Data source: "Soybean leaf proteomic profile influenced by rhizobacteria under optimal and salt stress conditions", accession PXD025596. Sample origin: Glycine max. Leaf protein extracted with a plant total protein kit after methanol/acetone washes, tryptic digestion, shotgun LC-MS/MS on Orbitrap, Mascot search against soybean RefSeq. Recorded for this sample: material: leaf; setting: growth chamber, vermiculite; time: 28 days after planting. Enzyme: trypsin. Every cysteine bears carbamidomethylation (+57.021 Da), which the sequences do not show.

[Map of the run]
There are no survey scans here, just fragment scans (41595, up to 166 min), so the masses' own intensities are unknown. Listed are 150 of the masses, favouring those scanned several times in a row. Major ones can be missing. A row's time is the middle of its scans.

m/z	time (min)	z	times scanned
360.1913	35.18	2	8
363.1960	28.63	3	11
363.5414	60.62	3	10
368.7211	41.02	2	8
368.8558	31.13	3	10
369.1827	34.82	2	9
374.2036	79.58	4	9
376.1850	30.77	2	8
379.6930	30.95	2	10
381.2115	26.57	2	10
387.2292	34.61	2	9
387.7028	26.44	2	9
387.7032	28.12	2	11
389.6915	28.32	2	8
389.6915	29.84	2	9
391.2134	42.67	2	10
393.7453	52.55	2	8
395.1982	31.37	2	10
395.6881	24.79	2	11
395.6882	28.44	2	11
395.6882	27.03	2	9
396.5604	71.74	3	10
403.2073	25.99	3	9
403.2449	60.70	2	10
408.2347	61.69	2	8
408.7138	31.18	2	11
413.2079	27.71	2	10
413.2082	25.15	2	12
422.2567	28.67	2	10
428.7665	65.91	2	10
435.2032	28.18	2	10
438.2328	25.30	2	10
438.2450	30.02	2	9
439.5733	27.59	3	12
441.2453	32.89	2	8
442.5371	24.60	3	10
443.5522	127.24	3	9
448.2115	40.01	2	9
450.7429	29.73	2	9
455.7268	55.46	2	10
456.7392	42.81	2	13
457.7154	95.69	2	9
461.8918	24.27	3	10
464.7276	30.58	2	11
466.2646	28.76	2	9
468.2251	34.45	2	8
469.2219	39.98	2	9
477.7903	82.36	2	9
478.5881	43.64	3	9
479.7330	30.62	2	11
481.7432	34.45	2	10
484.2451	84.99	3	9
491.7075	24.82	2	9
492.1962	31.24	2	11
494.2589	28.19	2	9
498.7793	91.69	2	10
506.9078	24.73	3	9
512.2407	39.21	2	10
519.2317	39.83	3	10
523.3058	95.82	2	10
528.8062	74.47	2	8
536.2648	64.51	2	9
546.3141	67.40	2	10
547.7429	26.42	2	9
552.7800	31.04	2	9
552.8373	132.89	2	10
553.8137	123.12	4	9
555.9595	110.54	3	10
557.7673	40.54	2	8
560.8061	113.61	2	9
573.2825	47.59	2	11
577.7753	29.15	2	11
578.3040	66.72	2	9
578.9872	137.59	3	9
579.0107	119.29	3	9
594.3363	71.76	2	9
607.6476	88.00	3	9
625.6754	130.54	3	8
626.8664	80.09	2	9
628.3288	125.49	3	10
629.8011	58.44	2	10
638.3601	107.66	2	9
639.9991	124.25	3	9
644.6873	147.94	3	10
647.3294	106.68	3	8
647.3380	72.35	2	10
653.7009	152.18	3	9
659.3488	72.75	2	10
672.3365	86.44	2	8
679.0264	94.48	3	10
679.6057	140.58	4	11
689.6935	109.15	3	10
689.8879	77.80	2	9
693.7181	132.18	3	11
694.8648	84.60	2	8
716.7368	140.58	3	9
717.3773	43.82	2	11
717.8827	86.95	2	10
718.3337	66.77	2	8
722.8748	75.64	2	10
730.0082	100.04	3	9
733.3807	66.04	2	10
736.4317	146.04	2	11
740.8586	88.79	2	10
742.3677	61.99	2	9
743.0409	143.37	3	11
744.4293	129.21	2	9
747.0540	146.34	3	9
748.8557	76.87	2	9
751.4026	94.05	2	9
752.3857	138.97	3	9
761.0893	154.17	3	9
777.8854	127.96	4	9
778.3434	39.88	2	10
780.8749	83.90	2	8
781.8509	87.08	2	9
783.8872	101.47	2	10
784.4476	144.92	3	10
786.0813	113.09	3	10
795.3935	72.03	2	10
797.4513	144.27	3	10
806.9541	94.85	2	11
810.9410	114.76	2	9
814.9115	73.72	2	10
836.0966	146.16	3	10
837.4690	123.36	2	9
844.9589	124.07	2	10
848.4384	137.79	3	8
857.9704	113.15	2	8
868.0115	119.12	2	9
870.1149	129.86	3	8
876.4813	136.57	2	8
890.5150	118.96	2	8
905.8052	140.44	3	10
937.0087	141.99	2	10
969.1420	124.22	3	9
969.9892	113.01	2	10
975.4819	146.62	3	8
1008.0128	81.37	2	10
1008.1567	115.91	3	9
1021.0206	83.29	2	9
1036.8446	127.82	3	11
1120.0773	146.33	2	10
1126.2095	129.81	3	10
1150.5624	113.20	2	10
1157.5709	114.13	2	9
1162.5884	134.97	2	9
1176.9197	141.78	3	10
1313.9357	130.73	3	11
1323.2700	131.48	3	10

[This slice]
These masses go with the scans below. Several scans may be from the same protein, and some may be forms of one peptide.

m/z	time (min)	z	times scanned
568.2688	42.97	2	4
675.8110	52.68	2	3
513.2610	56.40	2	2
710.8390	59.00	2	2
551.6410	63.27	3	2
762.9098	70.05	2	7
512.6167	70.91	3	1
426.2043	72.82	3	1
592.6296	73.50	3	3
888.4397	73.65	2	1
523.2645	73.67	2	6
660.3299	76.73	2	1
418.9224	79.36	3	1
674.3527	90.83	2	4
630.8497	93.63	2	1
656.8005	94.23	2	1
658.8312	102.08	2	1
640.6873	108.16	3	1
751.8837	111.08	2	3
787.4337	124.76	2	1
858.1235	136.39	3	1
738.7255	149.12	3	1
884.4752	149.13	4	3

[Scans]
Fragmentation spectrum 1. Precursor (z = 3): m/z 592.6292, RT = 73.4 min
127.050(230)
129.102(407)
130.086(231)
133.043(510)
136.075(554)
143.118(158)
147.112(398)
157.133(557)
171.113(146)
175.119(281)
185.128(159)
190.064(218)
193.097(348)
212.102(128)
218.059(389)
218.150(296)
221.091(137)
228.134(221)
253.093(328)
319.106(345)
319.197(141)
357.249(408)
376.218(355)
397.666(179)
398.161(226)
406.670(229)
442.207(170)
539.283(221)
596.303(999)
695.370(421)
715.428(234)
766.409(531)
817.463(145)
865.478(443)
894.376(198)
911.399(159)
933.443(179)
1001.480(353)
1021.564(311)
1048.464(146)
Rank 1: CGTALDHGVVAVGYGTAK
Certainty: confident, 99%
Other possibilities: nothing close
Peaks accounted for: 596.30 = y6, 157.13 = int(AL-28), 136.08 = imm Y, 766.41 = y8, 133.04 = a1, 865.48 = y9, 695.37 = y7, 129.10 = y1-18, 147.11 = y1, 218.06 = b2, 376.22 = y4, 193.10 = int(GY-28), 319.11 = b3, 253.09 = int(DH), 1021.56 = y11, 218.15 = y2, 130.09 = y1-17, 406.67 = b8(2+), 228.13 = int(AVG), 539.28 = y5, 190.06 = a2, 397.67 = b8-18(2+), 185.13 = int(AL), 911.40 = b9, 143.12 = int(VA-28), 171.11 = int(VA), 319.20 = y3, 221.09 = int(GY)

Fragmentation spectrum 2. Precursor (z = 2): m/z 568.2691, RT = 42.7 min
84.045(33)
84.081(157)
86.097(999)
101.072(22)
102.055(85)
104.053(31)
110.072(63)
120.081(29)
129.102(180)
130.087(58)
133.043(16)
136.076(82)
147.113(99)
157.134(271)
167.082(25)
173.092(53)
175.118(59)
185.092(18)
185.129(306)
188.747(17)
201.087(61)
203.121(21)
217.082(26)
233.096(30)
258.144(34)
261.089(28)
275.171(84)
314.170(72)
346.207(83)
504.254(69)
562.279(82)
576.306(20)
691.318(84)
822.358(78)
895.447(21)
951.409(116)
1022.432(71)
Rank 1: IAEMESEAQK
Certainty: confident, 99%
Other possibilities: nothing close
Peaks accounted for: 86.10 = imm L/I, 185.13 = b2, 157.13 = a2, 129.10 = y1-18, 84.08 = imm K-17, 951.41 = y8, 147.11 = y1, 102.06 = imm E, 691.32 = y6, 275.17 = y2, 346.21 = y3, 562.28 = y5, 822.36 = y7, 314.17 = b3, 1022.43 = y9, 201.09 = int(AE), 130.09 = y1-17, 173.09 = int(AE-28), 258.14 = y2-17, 84.05 = imm E-18, 104.05 = imm M, 233.10 = int(EM-28), 261.09 = int(EM), 217.08 = int(ES), 101.07 = imm Q

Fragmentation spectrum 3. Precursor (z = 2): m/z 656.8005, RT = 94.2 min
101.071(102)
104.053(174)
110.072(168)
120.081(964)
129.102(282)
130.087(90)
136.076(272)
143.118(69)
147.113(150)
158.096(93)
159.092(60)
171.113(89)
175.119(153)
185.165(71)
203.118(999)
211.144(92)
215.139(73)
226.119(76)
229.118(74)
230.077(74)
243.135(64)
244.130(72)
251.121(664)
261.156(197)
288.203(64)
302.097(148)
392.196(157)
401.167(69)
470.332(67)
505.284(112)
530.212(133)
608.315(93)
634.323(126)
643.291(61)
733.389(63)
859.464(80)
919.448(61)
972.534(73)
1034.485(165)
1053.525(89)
Rank 1: FMDDAVELMNK
Certainty: confident, 99%
Other possibilities: nothing close
Peaks accounted for: 120.08 = imm F, 251.12 = a2, 129.10 = y1-18, 261.16 = y2, 104.05 = imm M, 1034.49 = y9, 392.20 = y3, 147.11 = y1, 302.10 = int(DDA), 634.32 = y5, 505.28 = y4, 130.09 = y1-17, 171.11 = int(AV), 229.12 = int(VE), 215.14 = int(EL-28), 244.13 = y2-17, 143.12 = int(AV-28), 401.17 = int(DDAV), 243.14 = int(EL), 733.39 = y6, 919.45 = y8

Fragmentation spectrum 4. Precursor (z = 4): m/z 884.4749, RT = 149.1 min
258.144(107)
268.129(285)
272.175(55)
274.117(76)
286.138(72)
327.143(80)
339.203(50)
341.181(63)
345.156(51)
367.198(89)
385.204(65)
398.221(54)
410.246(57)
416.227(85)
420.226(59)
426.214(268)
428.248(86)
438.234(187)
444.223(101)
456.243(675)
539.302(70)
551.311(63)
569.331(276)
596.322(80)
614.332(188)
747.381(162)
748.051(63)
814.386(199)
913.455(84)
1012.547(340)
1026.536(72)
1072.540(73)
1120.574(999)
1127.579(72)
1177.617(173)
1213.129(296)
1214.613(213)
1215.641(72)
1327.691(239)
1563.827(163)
Rank 1: VASWIGIPTSVAIPFGVFEHVLSDKPNQAVAER
Certainty: fairly confident, 90%
Other possibilities: nothing close
Peaks accounted for: 1120.57 = y20(2+), 456.24 = int(PTSVA), 1012.55 = b10, 268.13 = int(PTS-18), 569.33 = int(PTSVAI), 426.21 = b4-18, 1327.69 = y12, 1214.61 = y11, 614.33 = b6, 1563.83 = y14, 747.38 = y20(3+), 258.14 = b3, 444.22 = b4, 416.23 = a4, 327.14 = int(ASW-18), 596.32 = b6-18, 274.12 = int(SW), 1127.58 = y10, 286.14 = int(PTS), 539.30 = b5-18, 385.20 = y7-18(2+), 341.18 = int(DKP), 345.16 = int(ASW)

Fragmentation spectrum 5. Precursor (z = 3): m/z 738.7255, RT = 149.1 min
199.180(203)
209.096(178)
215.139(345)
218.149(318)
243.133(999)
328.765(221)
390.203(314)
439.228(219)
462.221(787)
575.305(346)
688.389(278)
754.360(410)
Rank 1: IEIDDPAAQAIEFLILDEAK
Certainty: fairly confident, 90%
Other possibilities: nothing close
Peaks accounted for: 243.13 = b2, 462.22 = y4, 754.36 = b7, 575.31 = y5, 215.14 = a2, 218.15 = y2, 390.20 = int(IEF), 688.39 = y6, 439.23 = int(PAAQA)

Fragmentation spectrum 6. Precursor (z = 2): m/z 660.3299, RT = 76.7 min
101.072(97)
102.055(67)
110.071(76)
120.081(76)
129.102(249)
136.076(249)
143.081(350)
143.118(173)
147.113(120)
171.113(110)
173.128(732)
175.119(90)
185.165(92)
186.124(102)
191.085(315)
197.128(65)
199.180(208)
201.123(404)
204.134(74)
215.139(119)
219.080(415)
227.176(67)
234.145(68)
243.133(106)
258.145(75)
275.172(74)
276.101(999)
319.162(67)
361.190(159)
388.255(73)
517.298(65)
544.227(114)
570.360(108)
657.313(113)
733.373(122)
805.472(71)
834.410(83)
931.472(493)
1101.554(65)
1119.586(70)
Rank 1: SMGLPTSEELQK
Certainty: confident, 99%
Other possibilities: nothing close
Peaks accounted for: 276.10 = b3, 931.47 = y8, 219.08 = b2, 191.09 = a2, 129.10 = y1-18, 733.37 = y6, 147.11 = y1, 544.23 = int(PTSEE), 657.31 = int(PTSEEL), 101.07 = imm Q, 258.15 = y2-17, 275.17 = y2, 388.26 = y3, 102.06 = imm E, 517.30 = y4

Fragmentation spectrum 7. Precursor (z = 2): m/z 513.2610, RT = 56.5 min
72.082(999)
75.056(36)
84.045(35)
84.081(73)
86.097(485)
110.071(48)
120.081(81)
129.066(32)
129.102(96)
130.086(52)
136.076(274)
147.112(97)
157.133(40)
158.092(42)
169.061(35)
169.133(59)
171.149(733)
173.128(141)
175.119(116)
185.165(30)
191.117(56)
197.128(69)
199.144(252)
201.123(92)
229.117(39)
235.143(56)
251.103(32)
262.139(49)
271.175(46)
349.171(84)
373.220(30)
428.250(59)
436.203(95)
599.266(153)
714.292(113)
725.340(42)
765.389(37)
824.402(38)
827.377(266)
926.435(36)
Rank 1: VVLDYSSDK
Certainty: confident, 99%
Other possibilities: nothing close
Peaks accounted for: 72.08 = imm V, 171.15 = a2, 86.10 = imm L/I, 136.08 = imm Y, 827.38 = y7, 199.14 = b2, 599.27 = y5, 714.29 = y6, 147.11 = y1, 129.10 = y1-18, 436.20 = y4, 201.12 = int(LD-28), 349.17 = y3, 84.08 = imm K-17, 130.09 = y1-17, 262.14 = y2, 229.12 = int(LD), 251.10 = int(YS)

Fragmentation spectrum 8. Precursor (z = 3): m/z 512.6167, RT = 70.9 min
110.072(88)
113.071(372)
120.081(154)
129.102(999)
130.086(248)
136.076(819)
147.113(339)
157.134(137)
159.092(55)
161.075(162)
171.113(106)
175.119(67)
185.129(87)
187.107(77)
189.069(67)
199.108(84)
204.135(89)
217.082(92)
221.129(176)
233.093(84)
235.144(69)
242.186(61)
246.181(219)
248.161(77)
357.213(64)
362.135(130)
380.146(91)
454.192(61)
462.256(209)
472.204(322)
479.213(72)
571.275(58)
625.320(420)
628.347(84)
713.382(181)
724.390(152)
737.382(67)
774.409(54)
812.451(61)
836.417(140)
Rank 1: LKPTSADVVYSEVK
Certainty: confident, 99%
Other possibilities: nothing close
Peaks accounted for: 129.10 = y1-18, 136.08 = imm Y, 625.32 = y5, 147.11 = y1, 472.20 = int(PTSAD), 130.09 = y1-17, 246.18 = y2, 462.26 = y4, 713.38 = b7, 724.39 = y6, 362.14 = int(YSE-18), 171.11 = int(PT-28), 217.08 = int(SE), 380.15 = int(YSE), 199.11 = int(PT), 479.21 = int(VYSE), 357.21 = y3-18, 812.45 = b8, 242.19 = b2, 571.28 = int(PTSADV)

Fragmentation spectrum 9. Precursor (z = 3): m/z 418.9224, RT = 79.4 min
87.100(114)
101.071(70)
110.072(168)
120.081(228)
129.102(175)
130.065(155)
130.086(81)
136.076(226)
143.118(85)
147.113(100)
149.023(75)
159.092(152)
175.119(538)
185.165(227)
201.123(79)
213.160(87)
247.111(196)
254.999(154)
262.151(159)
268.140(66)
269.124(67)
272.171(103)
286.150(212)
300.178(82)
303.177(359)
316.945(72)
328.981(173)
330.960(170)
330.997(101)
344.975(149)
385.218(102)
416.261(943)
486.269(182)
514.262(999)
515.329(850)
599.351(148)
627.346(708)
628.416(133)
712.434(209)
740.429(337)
Rank 1: IRDEILVIQR
Certainty: confident, 99%
Other possibilities: nothing close
Peaks accounted for: 514.26 = b4, 416.26 = y3, 515.33 = y4, 627.35 = b5, 175.12 = y1, 303.18 = y2, 740.43 = b6, 185.17 = int(LV-28), 286.15 = y2-17, 712.43 = a6, 486.27 = a4, 599.35 = a5, 628.42 = y5, 385.22 = b3, 213.16 = int(LV), 101.07 = imm Q

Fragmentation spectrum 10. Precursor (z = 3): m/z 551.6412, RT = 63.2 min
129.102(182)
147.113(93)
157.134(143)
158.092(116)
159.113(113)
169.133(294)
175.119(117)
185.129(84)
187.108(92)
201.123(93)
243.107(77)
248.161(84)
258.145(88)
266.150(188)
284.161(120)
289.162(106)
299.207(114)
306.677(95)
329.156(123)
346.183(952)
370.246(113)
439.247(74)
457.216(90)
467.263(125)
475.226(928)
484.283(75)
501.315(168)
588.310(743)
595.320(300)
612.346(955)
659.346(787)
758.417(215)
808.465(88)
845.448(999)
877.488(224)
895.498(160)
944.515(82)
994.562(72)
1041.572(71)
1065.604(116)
Rank 1: KAVANQPVSVAIEGGGR
Certainty: confident, 99%
Other possibilities: nothing close
Peaks accounted for: 845.45 = y9, 612.35 = b6, 346.18 = y4, 475.23 = y5, 659.35 = y7, 588.31 = y6, 595.32 = b6-17, 877.49 = b9-18, 758.42 = y8, 266.15 = int(PVS-18), 895.50 = b9, 157.13 = int(AI-28), 467.26 = b5-17, 329.16 = y4-17, 284.16 = int(PVS), 175.12 = y1, 1065.60 = b11, 158.09 = y1-17, 299.21 = b3, 370.25 = b4, 159.11 = int(VS-28), 289.16 = y3, 306.68 = b6(2+), 187.11 = int(VS), 457.22 = y5-18, 258.15 = int(SVA), 808.47 = b8, 185.13 = int(AI), 944.52 = y10, 243.11 = int(NQ), 484.28 = b5, 439.25 = b9-18(2+), 994.56 = b10, 1041.57 = y11

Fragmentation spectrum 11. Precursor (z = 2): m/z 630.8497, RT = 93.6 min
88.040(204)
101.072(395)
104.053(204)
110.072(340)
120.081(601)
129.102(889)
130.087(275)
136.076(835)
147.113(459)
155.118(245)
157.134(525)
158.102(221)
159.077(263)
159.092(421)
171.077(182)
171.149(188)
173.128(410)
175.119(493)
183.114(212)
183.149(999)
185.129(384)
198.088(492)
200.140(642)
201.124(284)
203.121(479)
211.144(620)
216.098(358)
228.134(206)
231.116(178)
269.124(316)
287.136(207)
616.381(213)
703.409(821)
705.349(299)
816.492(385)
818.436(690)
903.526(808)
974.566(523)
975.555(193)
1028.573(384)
Rank 1: AGSAASLSTLLNR
Certainty: confident, 99%
Other possibilities: nothing close
Peaks accounted for: 703.41 = y6, 903.53 = y8, 974.57 = y9, 175.12 = y1, 198.09 = b3-18, 101.07 = a2, 816.49 = y7, 1028.57 = y10-17, 216.10 = b3, 269.12 = b4-18, 616.38 = y5, 287.14 = b4

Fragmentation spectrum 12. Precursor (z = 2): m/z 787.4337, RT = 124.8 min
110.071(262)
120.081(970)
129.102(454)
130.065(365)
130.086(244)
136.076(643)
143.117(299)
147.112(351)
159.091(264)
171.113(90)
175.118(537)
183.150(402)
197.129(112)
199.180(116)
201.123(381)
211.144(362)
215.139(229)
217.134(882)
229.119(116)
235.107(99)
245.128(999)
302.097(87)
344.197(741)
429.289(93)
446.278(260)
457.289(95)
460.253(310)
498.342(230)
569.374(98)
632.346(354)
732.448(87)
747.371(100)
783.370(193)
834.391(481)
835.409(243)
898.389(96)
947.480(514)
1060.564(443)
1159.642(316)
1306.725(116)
Rank 1: GIPFVILSDGEWIK
Certainty: confident, 99%
Other possibilities: nothing close
Peaks accounted for: 120.08 = imm F, 344.20 = int(PFV), 947.48 = y8, 834.39 = y7, 129.10 = y1-18, 1060.56 = y9, 632.35 = y5, 147.11 = y1, 1159.64 = y10, 143.12 = a2, 159.09 = imm W, 446.28 = y3, 130.09 = y1-17, 1306.73 = y11, 747.37 = y6, 171.11 = b2, 302.10 = int(DGE)

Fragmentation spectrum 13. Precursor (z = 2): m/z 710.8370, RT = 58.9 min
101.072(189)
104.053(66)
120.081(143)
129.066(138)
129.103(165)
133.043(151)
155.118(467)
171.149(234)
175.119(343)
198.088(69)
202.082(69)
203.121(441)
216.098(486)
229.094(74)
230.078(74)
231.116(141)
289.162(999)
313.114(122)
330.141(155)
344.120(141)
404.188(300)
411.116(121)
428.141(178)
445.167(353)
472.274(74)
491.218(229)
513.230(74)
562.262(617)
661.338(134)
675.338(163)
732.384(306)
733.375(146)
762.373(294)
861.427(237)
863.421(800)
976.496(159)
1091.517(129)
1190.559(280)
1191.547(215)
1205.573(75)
Rank 1: VMSNQEAVNCIR
Certainty: fairly confident, 90%
Other possibilities: nothing close
Peaks accounted for: 203.12 = a2, 175.12 = y1, 732.38 = y6, 1190.56 = y10, 861.43 = y7, 101.07 = imm Q, 330.14 = int(SNQ), 133.04 = imm C(cam), 231.12 = b2, 661.34 = y5, 104.05 = imm M

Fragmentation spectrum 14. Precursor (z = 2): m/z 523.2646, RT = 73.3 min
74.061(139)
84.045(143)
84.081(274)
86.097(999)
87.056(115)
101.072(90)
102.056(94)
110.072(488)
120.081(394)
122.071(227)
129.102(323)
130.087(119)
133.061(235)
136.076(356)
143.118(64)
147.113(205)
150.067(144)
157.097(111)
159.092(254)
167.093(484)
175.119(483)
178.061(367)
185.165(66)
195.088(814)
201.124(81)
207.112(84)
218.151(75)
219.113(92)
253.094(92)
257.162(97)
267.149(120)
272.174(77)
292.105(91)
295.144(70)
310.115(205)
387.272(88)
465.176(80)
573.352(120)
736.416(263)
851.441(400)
Rank 1: GHDYWIVR
Certainty: confident, 99%
Other possibilities: nothing close
Peaks accounted for: 86.10 = imm L/I, 195.09 = b2, 110.07 = imm H, 167.09 = a2, 175.12 = y1, 851.44 = y6, 136.08 = imm Y, 736.42 = y5, 159.09 = imm W, 310.12 = b3, 573.35 = y4, 257.16 = y2-17, 253.09 = int(HD), 292.11 = b3-18, 387.27 = y3, 465.18 = int(DYW)

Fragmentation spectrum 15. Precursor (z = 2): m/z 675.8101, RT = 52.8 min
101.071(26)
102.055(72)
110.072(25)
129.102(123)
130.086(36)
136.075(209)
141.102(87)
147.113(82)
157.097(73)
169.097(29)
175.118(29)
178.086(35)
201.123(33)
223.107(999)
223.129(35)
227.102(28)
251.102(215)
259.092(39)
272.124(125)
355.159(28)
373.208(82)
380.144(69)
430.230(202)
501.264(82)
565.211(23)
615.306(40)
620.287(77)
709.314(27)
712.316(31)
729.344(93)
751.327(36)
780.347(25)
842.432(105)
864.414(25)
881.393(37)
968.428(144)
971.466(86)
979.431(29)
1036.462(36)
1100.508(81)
Rank 1: SYEELNNAGPEK
Certainty: confident, 99%
Other possibilities: nothing close
Peaks accounted for: 223.11 = a2, 251.10 = b2, 136.08 = imm Y, 430.23 = y4, 129.10 = y1-18, 842.43 = y8, 729.34 = y7, 971.47 = y9, 147.11 = y1, 501.26 = y5, 373.21 = y3, 1100.51 = y10, 102.06 = imm E, 380.14 = b3, 615.31 = y6, 259.09 = int(EE), 130.09 = y1-17, 712.32 = y7-17, 227.10 = int(PE), 355.16 = int(AGPE)

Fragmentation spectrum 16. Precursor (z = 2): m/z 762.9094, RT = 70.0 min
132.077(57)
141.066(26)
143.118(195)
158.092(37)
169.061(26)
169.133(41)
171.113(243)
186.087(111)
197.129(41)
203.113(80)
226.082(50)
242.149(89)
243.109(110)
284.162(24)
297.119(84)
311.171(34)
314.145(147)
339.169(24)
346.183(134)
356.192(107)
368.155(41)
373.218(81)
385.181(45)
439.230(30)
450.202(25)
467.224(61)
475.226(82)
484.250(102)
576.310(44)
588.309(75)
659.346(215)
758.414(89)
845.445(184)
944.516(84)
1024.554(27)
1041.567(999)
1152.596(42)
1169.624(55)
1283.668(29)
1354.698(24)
Relative to scan 10, the neutral mass is about 128.10 Da lighter. Recurring here: that scan's y4, y5, y6, y7, y8, y9, y10 and y11. Moved by the same mass: that scan's b3 to 171.11 (b2 here), b4 to 242.15 (b3 here), b5 to 356.19 (b4 here), b6 to 484.25 (b5 here).
Rank 1: AVANQPVSVAIEGGGR
Certainty: confident, 99%
Other possibilities: nothing close
Peaks accounted for: 1041.57 = y11, 171.11 = b2, 659.35 = y7, 143.12 = a2, 845.45 = y9, 314.15 = int(ANQ), 346.18 = y4, 186.09 = int(AN), 243.11 = int(NQ), 356.19 = b4, 484.25 = b5, 758.41 = y8, 242.15 = b3, 944.52 = y10, 475.23 = y5, 588.31 = y6, 467.22 = b5-17, 1169.62 = y12, 576.31 = y12-18(2+), 1152.60 = y12-17, 169.13 = int(PV-28), 197.13 = int(PV), 158.09 = y1-17, 439.23 = int(NQPV), 1283.67 = y13, 339.17 = b4-17, 1354.70 = y14, 284.16 = int(PVS)

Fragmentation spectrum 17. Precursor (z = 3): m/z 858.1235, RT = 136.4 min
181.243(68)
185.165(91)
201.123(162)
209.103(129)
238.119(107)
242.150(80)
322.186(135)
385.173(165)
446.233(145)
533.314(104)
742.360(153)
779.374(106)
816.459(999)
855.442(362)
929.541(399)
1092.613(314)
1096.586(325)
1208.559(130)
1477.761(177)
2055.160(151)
Rank 1: AHLYQEILQPSAEYLGSLLGVDR
Certainty: fairly confident, 90%
Other possibilities: nothing close
Peaks accounted for: 816.46 = y8, 929.54 = y9, 855.44 = b7, 1096.59 = b9, 1092.61 = y10, 385.17 = int(PSAE), 201.12 = int(SL), 742.36 = b6, 446.23 = y4, 322.19 = b3, 209.10 = b2, 242.15 = int(LQ)

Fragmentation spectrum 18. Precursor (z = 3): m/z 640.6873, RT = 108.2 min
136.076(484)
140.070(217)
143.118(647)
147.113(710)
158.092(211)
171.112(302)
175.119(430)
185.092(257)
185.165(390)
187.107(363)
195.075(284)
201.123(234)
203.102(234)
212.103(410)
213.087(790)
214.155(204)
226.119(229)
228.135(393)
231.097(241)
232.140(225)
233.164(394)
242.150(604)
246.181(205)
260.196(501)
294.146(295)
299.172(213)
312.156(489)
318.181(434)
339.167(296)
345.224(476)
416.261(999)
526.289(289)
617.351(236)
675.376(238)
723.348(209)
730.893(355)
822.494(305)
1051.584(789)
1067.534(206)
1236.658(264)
Rank 1: ETVLQLNAPSHLVEELK
Certainty: fairly confident, 90%
Other possibilities: nothing close
Peaks accounted for: 213.09 = b2-18, 1051.58 = y9, 147.11 = y1, 260.20 = y2, 312.16 = b3-18, 730.89 = y13-17(2+), 526.29 = y9(2+), 1236.66 = y11, 231.10 = b2, 675.38 = y12(2+), 617.35 = y5, 203.10 = a2, 299.17 = int(LNA)

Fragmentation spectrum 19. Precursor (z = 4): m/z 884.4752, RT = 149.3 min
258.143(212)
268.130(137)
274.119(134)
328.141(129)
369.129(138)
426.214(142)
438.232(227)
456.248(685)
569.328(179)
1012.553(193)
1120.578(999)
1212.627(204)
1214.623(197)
The same precursor as scan 4 and at about the same time. Shared peaks include scan 4's b3, b10, y11 and y20(2+).
Rank 1: VASWIGIPTSVAIPFGVFEHVLSDKPNQAVAER
Certainty: tentative, 60%
Other possibilities: nothing close
Peaks accounted for: 1120.58 = y20(2+), 456.25 = y4-18, 258.14 = b3, 1212.63 = y22(2+), 1214.62 = y11, 1012.55 = b10, 569.33 = int(PTSVAI), 426.21 = b4-18, 274.12 = int(SW)

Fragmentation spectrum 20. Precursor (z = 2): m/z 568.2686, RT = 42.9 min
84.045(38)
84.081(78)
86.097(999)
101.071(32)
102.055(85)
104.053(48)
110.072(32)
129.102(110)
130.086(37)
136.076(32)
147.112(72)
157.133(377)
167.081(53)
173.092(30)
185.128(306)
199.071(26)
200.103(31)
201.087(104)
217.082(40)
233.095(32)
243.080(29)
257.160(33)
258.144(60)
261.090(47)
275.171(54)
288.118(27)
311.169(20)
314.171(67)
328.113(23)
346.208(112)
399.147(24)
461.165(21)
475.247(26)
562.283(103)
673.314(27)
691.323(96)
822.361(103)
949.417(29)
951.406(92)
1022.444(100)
Same precursor as scan 2 and at about the same time. Recurring here: that scan's y1, y2, y3, y5, y6, y7, y8 and y9.
Rank 1: IAEMESEAQK
Certainty: confident, 99%
Other possibilities: nothing close
Peaks accounted for: 86.10 = imm L/I, 157.13 = a2, 185.13 = b2, 346.21 = y3, 129.10 = y1-18, 201.09 = int(AE), 822.36 = y7, 562.28 = y5, 1022.44 = y9, 691.32 = y6, 951.41 = y8, 102.06 = imm E, 84.08 = imm K-17, 147.11 = y1, 314.17 = b3, 258.14 = y2-17, 275.17 = y2, 104.05 = imm M, 261.09 = int(EM), 217.08 = int(ES), 84.05 = imm E-18, 130.09 = y1-17, 257.16 = y2-18, 233.10 = int(EM-28), 101.07 = imm Q, 200.10 = int(AQ), 173.09 = int(AE-28), 243.08 = int(EM-18), 288.12 = int(SEA), 673.31 = y6-18, 199.07 = int(ES-18), 475.25 = y4

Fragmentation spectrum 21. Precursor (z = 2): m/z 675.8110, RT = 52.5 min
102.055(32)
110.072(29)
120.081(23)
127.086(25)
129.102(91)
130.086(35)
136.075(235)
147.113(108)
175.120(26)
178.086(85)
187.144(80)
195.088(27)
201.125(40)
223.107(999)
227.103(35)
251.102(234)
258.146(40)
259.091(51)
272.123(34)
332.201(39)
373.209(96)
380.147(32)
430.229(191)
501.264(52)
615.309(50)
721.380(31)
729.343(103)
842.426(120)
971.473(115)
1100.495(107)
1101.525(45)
Same precursor as scan 15 and at about the same time. Shared peaks include scan 15's y1, y3, y4, y5, y6, y7, y8 and y9.
Rank 1: SYEELNNAGPEK
Certainty: confident, 99%
Other possibilities: nothing close
Peaks accounted for: 223.11 = a2, 136.08 = imm Y, 251.10 = b2, 430.23 = y4, 842.43 = y8, 971.47 = y9, 147.11 = y1, 729.34 = y7, 373.21 = y3, 129.10 = y1-18, 501.26 = y5, 259.09 = int(EE), 615.31 = y6, 258.15 = y2-18, 227.10 = int(PE), 130.09 = y1-17, 380.15 = b3, 102.06 = imm E

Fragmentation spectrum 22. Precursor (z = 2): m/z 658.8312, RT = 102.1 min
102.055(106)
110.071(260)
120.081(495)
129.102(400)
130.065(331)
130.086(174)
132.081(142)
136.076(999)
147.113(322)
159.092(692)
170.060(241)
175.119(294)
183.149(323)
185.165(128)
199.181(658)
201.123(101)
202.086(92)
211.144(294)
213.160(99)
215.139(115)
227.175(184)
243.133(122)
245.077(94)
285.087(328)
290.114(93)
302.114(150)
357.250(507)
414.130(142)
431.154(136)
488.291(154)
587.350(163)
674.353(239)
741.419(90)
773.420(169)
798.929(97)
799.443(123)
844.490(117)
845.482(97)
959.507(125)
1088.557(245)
Rank 1: WDELVGEMPLK
Certainty: confident, 99%
Other possibilities: nothing close
Peaks accounted for: 159.09 = imm W, 357.25 = y3, 129.10 = y1-18, 147.11 = y1, 674.35 = y6, 130.09 = y1-17, 773.42 = y7, 488.29 = y4, 302.11 = b2, 431.15 = b3, 102.06 = imm E

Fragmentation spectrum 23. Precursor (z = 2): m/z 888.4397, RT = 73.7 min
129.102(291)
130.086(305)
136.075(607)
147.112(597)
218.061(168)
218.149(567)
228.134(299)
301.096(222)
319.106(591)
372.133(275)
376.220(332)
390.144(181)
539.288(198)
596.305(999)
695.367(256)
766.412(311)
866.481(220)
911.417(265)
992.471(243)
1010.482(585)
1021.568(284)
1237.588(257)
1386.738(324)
Same neutral mass as scan 1, in a different charge state and at about the same time. Shared peaks include that scan's y1, y2, y4, y5, y6, y7, y8 and y11.
Rank 1: CGTALDHGVVAVGYGTAK
Certainty: confident, 99%
Other possibilities: nothing close
Peaks accounted for: 596.31 = y6, 136.08 = imm Y, 147.11 = y1, 319.11 = b3, 1010.48 = b10, 218.15 = y2, 376.22 = y4, 1386.74 = y14, 766.41 = y8, 130.09 = y1-17, 228.13 = int(AVG), 129.10 = y1-18, 1021.57 = y11, 372.13 = b4-18, 911.42 = b9, 1237.59 = b13, 695.37 = y7, 992.47 = b10-18, 301.10 = b3-18, 539.29 = y5, 390.14 = b4, 218.06 = b2

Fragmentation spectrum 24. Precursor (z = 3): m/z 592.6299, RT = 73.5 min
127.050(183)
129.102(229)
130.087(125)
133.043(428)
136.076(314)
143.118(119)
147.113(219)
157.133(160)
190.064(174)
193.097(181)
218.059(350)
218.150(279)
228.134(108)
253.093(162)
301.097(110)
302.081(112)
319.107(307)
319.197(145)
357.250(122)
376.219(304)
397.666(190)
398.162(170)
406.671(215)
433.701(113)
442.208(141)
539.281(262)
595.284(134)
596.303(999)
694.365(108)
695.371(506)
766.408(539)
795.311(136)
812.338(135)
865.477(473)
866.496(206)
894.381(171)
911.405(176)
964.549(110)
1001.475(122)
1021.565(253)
Same precursor as scan 1 and at about the same time. The peaks in common include that scan's y3, y4, y5, y6, y7, y8, y9 and y11.
Rank 1: CGTALDHGVVAVGYGTAK
Certainty: confident, 99%
Other possibilities: nothing close
Peaks accounted for: 596.30 = y6, 766.41 = y8, 695.37 = y7, 865.48 = y9, 133.04 = a1, 218.06 = b2, 136.08 = imm Y, 319.11 = b3, 376.22 = y4, 218.15 = y2, 539.28 = y5, 1021.57 = y11, 129.10 = y1-18, 147.11 = y1, 406.67 = b8(2+), 397.67 = b8-18(2+), 911.41 = b9, 190.06 = a2, 253.09 = int(DH), 319.20 = y3, 812.34 = b8, 130.09 = y1-17, 301.10 = b3-18, 964.55 = y10, 228.13 = int(AVG)

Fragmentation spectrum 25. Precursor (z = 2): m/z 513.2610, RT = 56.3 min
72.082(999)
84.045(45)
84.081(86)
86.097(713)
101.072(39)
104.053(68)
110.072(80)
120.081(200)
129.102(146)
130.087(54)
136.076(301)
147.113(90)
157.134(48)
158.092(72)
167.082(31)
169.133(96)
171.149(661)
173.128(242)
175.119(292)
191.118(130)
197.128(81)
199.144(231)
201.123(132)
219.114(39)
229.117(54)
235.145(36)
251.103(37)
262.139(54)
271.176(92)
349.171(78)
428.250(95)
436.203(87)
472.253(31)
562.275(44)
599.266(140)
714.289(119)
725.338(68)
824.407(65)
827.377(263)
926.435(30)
Same precursor as scan 7 and at about the same time. The peaks in common include scan 7's b2, y1, y2, y3, y4, y5, y6 and y7.
Rank 1: VVLDYSSDK
Certainty: confident, 99%
Other possibilities: nothing close
Peaks accounted for: 72.08 = imm V, 86.10 = imm L/I, 171.15 = a2, 136.08 = imm Y, 827.38 = y7, 199.14 = b2, 129.10 = y1-18, 599.27 = y5, 201.12 = int(LD-28), 714.29 = y6, 147.11 = y1, 436.20 = y4, 84.08 = imm K-17, 349.17 = y3, 262.14 = y2, 130.09 = y1-17, 229.12 = int(LD), 251.10 = int(YS)

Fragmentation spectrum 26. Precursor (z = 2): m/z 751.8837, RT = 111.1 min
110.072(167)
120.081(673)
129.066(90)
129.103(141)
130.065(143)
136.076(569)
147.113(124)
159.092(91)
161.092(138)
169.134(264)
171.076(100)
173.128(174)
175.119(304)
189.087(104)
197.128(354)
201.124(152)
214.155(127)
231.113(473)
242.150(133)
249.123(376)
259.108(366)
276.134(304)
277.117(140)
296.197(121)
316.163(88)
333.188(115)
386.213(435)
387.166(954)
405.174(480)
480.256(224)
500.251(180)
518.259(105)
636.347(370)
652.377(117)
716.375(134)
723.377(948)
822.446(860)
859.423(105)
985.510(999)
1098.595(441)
Rank 1: EFQLYVSGVFTGR
Certainty: confident, 99%
Other possibilities: nothing close
Peaks accounted for: 985.51 = y9, 387.17 = b3-18, 723.38 = y7, 822.45 = y8, 120.08 = imm F, 136.08 = imm Y, 405.17 = b3, 1098.60 = y10, 249.12 = a2, 636.35 = y6, 259.11 = b2-18, 175.12 = y1, 276.13 = int(FQ), 480.26 = y4, 500.25 = b4-18, 277.12 = b2, 242.15 = int(QL), 214.16 = int(QL-28), 333.19 = y3, 518.26 = b4, 316.16 = y3-17

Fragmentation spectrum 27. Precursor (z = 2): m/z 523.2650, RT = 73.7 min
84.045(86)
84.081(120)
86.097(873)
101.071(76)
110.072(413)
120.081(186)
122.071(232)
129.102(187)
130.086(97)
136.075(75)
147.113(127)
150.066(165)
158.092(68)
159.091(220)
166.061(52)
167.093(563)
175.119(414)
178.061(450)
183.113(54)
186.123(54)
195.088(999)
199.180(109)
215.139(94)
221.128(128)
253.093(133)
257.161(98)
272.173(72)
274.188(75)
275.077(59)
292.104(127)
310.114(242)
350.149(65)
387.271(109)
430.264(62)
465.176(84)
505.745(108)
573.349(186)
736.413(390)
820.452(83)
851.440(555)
Same precursor as scan 14 and at about the same time. The peaks in common include scan 14's b2, b3, y1, y3, y4, y5 and y6.
Rank 1: GHDYWIVR
Certainty: confident, 99%
Other possibilities: nothing close
Peaks accounted for: 195.09 = b2, 86.10 = imm L/I, 167.09 = a2, 851.44 = y6, 175.12 = y1, 110.07 = imm H, 736.41 = y5, 310.11 = b3, 159.09 = imm W, 573.35 = y4, 253.09 = int(HD), 292.10 = b3-18, 387.27 = y3, 257.16 = y2-17, 465.18 = int(DYW), 274.19 = y2, 136.08 = imm Y, 158.09 = y1-17, 350.15 = int(YW)

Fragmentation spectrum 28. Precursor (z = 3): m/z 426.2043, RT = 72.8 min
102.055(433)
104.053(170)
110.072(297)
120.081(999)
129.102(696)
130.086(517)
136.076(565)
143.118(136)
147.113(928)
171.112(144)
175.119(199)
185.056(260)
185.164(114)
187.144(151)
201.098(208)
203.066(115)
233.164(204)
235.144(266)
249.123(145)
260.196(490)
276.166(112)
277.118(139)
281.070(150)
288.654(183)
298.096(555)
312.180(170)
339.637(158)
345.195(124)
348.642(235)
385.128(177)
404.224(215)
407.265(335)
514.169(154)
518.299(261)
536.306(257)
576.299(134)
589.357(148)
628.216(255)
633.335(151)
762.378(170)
Rank 1: CHSENLEFLK
Certainty: confident, 99%
Other possibilities: nothing close
Peaks accounted for: 120.08 = imm F, 147.11 = y1, 129.10 = y1-18, 298.10 = b2, 130.09 = y1-17, 260.20 = y2, 102.06 = imm E, 407.27 = y3, 110.07 = imm H, 518.30 = y4-18, 536.31 = y4, 628.22 = b5, 385.13 = b3, 514.17 = b4, 249.12 = int(EF-28), 277.12 = int(EF)

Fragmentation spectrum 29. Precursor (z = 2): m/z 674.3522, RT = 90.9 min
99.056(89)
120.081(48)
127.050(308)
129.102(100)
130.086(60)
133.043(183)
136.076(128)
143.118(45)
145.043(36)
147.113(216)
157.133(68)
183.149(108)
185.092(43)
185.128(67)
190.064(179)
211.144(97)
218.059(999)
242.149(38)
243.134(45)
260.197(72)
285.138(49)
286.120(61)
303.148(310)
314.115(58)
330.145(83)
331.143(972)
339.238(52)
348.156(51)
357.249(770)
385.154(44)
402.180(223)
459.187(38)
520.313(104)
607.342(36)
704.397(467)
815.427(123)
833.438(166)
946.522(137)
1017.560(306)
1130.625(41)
Rank 1: CGIAIEPSYPLK
Certainty: confident, 99%
Other possibilities: nothing close
Peaks accounted for: 218.06 = b2, 331.14 = b3, 357.25 = y3, 704.40 = y6, 303.15 = a3, 1017.56 = y9, 402.18 = b4, 147.11 = y1, 133.04 = a1, 190.06 = a2, 833.44 = y7, 946.52 = y8, 136.08 = imm Y, 815.43 = y7-18, 183.15 = int(PL-28), 520.31 = y4, 129.10 = y1-18, 211.14 = int(PL), 330.15 = int(PSY-18), 260.20 = y2, 157.13 = int(IA-28), 185.13 = int(IA), 130.09 = y1-17, 339.24 = y3-18, 348.16 = int(PSY), 243.13 = int(IE), 185.09 = int(PS), 242.15 = int(GIA), 607.34 = y5

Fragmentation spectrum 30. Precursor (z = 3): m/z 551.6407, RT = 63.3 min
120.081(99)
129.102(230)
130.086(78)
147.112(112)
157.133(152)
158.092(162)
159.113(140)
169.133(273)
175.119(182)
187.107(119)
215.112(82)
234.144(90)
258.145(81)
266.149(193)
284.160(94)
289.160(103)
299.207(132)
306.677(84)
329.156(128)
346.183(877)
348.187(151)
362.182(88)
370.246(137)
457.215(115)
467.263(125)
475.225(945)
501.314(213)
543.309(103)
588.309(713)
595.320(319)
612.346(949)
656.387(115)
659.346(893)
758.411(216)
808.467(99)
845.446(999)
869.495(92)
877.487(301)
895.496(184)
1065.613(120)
The same precursor as scan 10 and at about the same time. Shared peaks include that scan's y1, y3, y4, y5, y6, y7, y8 and y9.
Rank 1: KAVANQPVSVAIEGGGR
Certainty: confident, 99%
Other possibilities: nothing close
Peaks accounted for: 845.45 = y9, 612.35 = b6, 475.23 = y5, 659.35 = y7, 346.18 = y4, 588.31 = y6, 595.32 = b6-17, 877.49 = b9-18, 758.41 = y8, 266.15 = int(PVS-18), 895.50 = b9, 175.12 = y1, 158.09 = y1-17, 159.11 = int(VS-28), 370.25 = b4, 299.21 = b3, 329.16 = y4-17, 467.26 = b5-17, 1065.61 = b11, 187.11 = int(VS), 457.22 = y5-18, 289.16 = y3, 808.47 = b8, 284.16 = int(PVS), 306.68 = b6(2+), 215.11 = y2-17, 258.15 = int(SVA)

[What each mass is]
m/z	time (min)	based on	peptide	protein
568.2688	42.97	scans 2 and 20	IAEMESEAQK	Uncharacterized protein (I1KXC2)
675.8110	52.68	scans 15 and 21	SYEELNNAGPEK	Uncharacterized protein (I1KXC2)
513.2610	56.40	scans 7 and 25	VVLDYSSDK	Uncharacterized protein (I1KXC2)
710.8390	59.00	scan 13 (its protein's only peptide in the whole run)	VMSNQEAVNCIR	protein-serine/threonine phosphatase (A0A0R0H9F2) (rests on one peptide)
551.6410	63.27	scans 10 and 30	KAVANQPVSVAIEGGGR	Cysteine proteinase (I1MXL3)
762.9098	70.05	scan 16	AVANQPVSVAIEGGGR	Cysteine proteinase (I1MXL3)
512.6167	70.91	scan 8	LKPTSADVVYSEVK	Uncharacterized protein (I1KXC2)
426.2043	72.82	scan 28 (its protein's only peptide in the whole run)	CHSENLEFLK	CHCH domain-containing protein (C6T4D3) (rests on one peptide)
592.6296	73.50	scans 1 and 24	CGTALDHGVVAVGYGTAK	Cysteine proteinase (I1MXL3)
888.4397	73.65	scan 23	CGTALDHGVVAVGYGTAK	Cysteine proteinase (I1MXL3)
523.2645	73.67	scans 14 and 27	GHDYWIVR	Cysteine proteinase (I1MXL3)
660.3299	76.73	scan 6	SMGLPTSEELQK	CS domain-containing protein (C6TKE3)
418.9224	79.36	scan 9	IRDEILVIQR	Uncharacterized protein (I1KXC2)
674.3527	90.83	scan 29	CGIAIEPSYPLK	Cysteine proteinase (I1MXL3)
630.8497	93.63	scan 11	AGSAASLSTLLNR	Uncharacterized protein (I1KXC2)
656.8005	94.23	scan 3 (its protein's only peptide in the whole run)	FMDDAVELMNK	Uncharacterized protein (C6TC89) (rests on one peptide)
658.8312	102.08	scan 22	WDELVGEMPLK	Alkaline/neutral invertase (I1LD52)
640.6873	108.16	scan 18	ETVLQLNAPSHLVEELK	Uncharacterized protein (I1KXC2)
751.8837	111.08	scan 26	EFQLYVSGVFTGR	Cysteine proteinase (I1MXL3)
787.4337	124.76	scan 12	GIPFVILSDGEWIK	Uncharacterized protein (I1KXC2)
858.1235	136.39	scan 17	AHLYQEILQPSAEYLGSLLGVDR	Uncharacterized protein (I1KXC2)
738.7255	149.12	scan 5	IEIDDPAAQAIEFLILDEAK	Uncharacterized protein (I1KXC2)
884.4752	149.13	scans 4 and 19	VASWIGIPTSVAIPFGVFEHVLSDKPNQAVAER	Uncharacterized protein (I1KXC2)

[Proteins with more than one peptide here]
- Scans 1, 10, 14, 16, 23, 24, 26, 27, 29 and 30: 6 peptides of Cysteine proteinase (LOC100805702, I1MXL3). These scans cover residues 271-326 and 353-364 of its 476 residues.
- Scans 2, 4, 5, 7, 8, 9, 11, 12, 15, 17, 18, 20, 21 and 25: 11 peptides of Uncharacterized protein (LOC100802675, I1KXC2). These scans cover residues 168-187, 512-525, 559-568, 664-673, 867-878, 940-962, 975-987, 1096-1109, 1167-1199, 1220-1236 and 1401-1409 of its 1459 residues. Scan 19 may belong here too.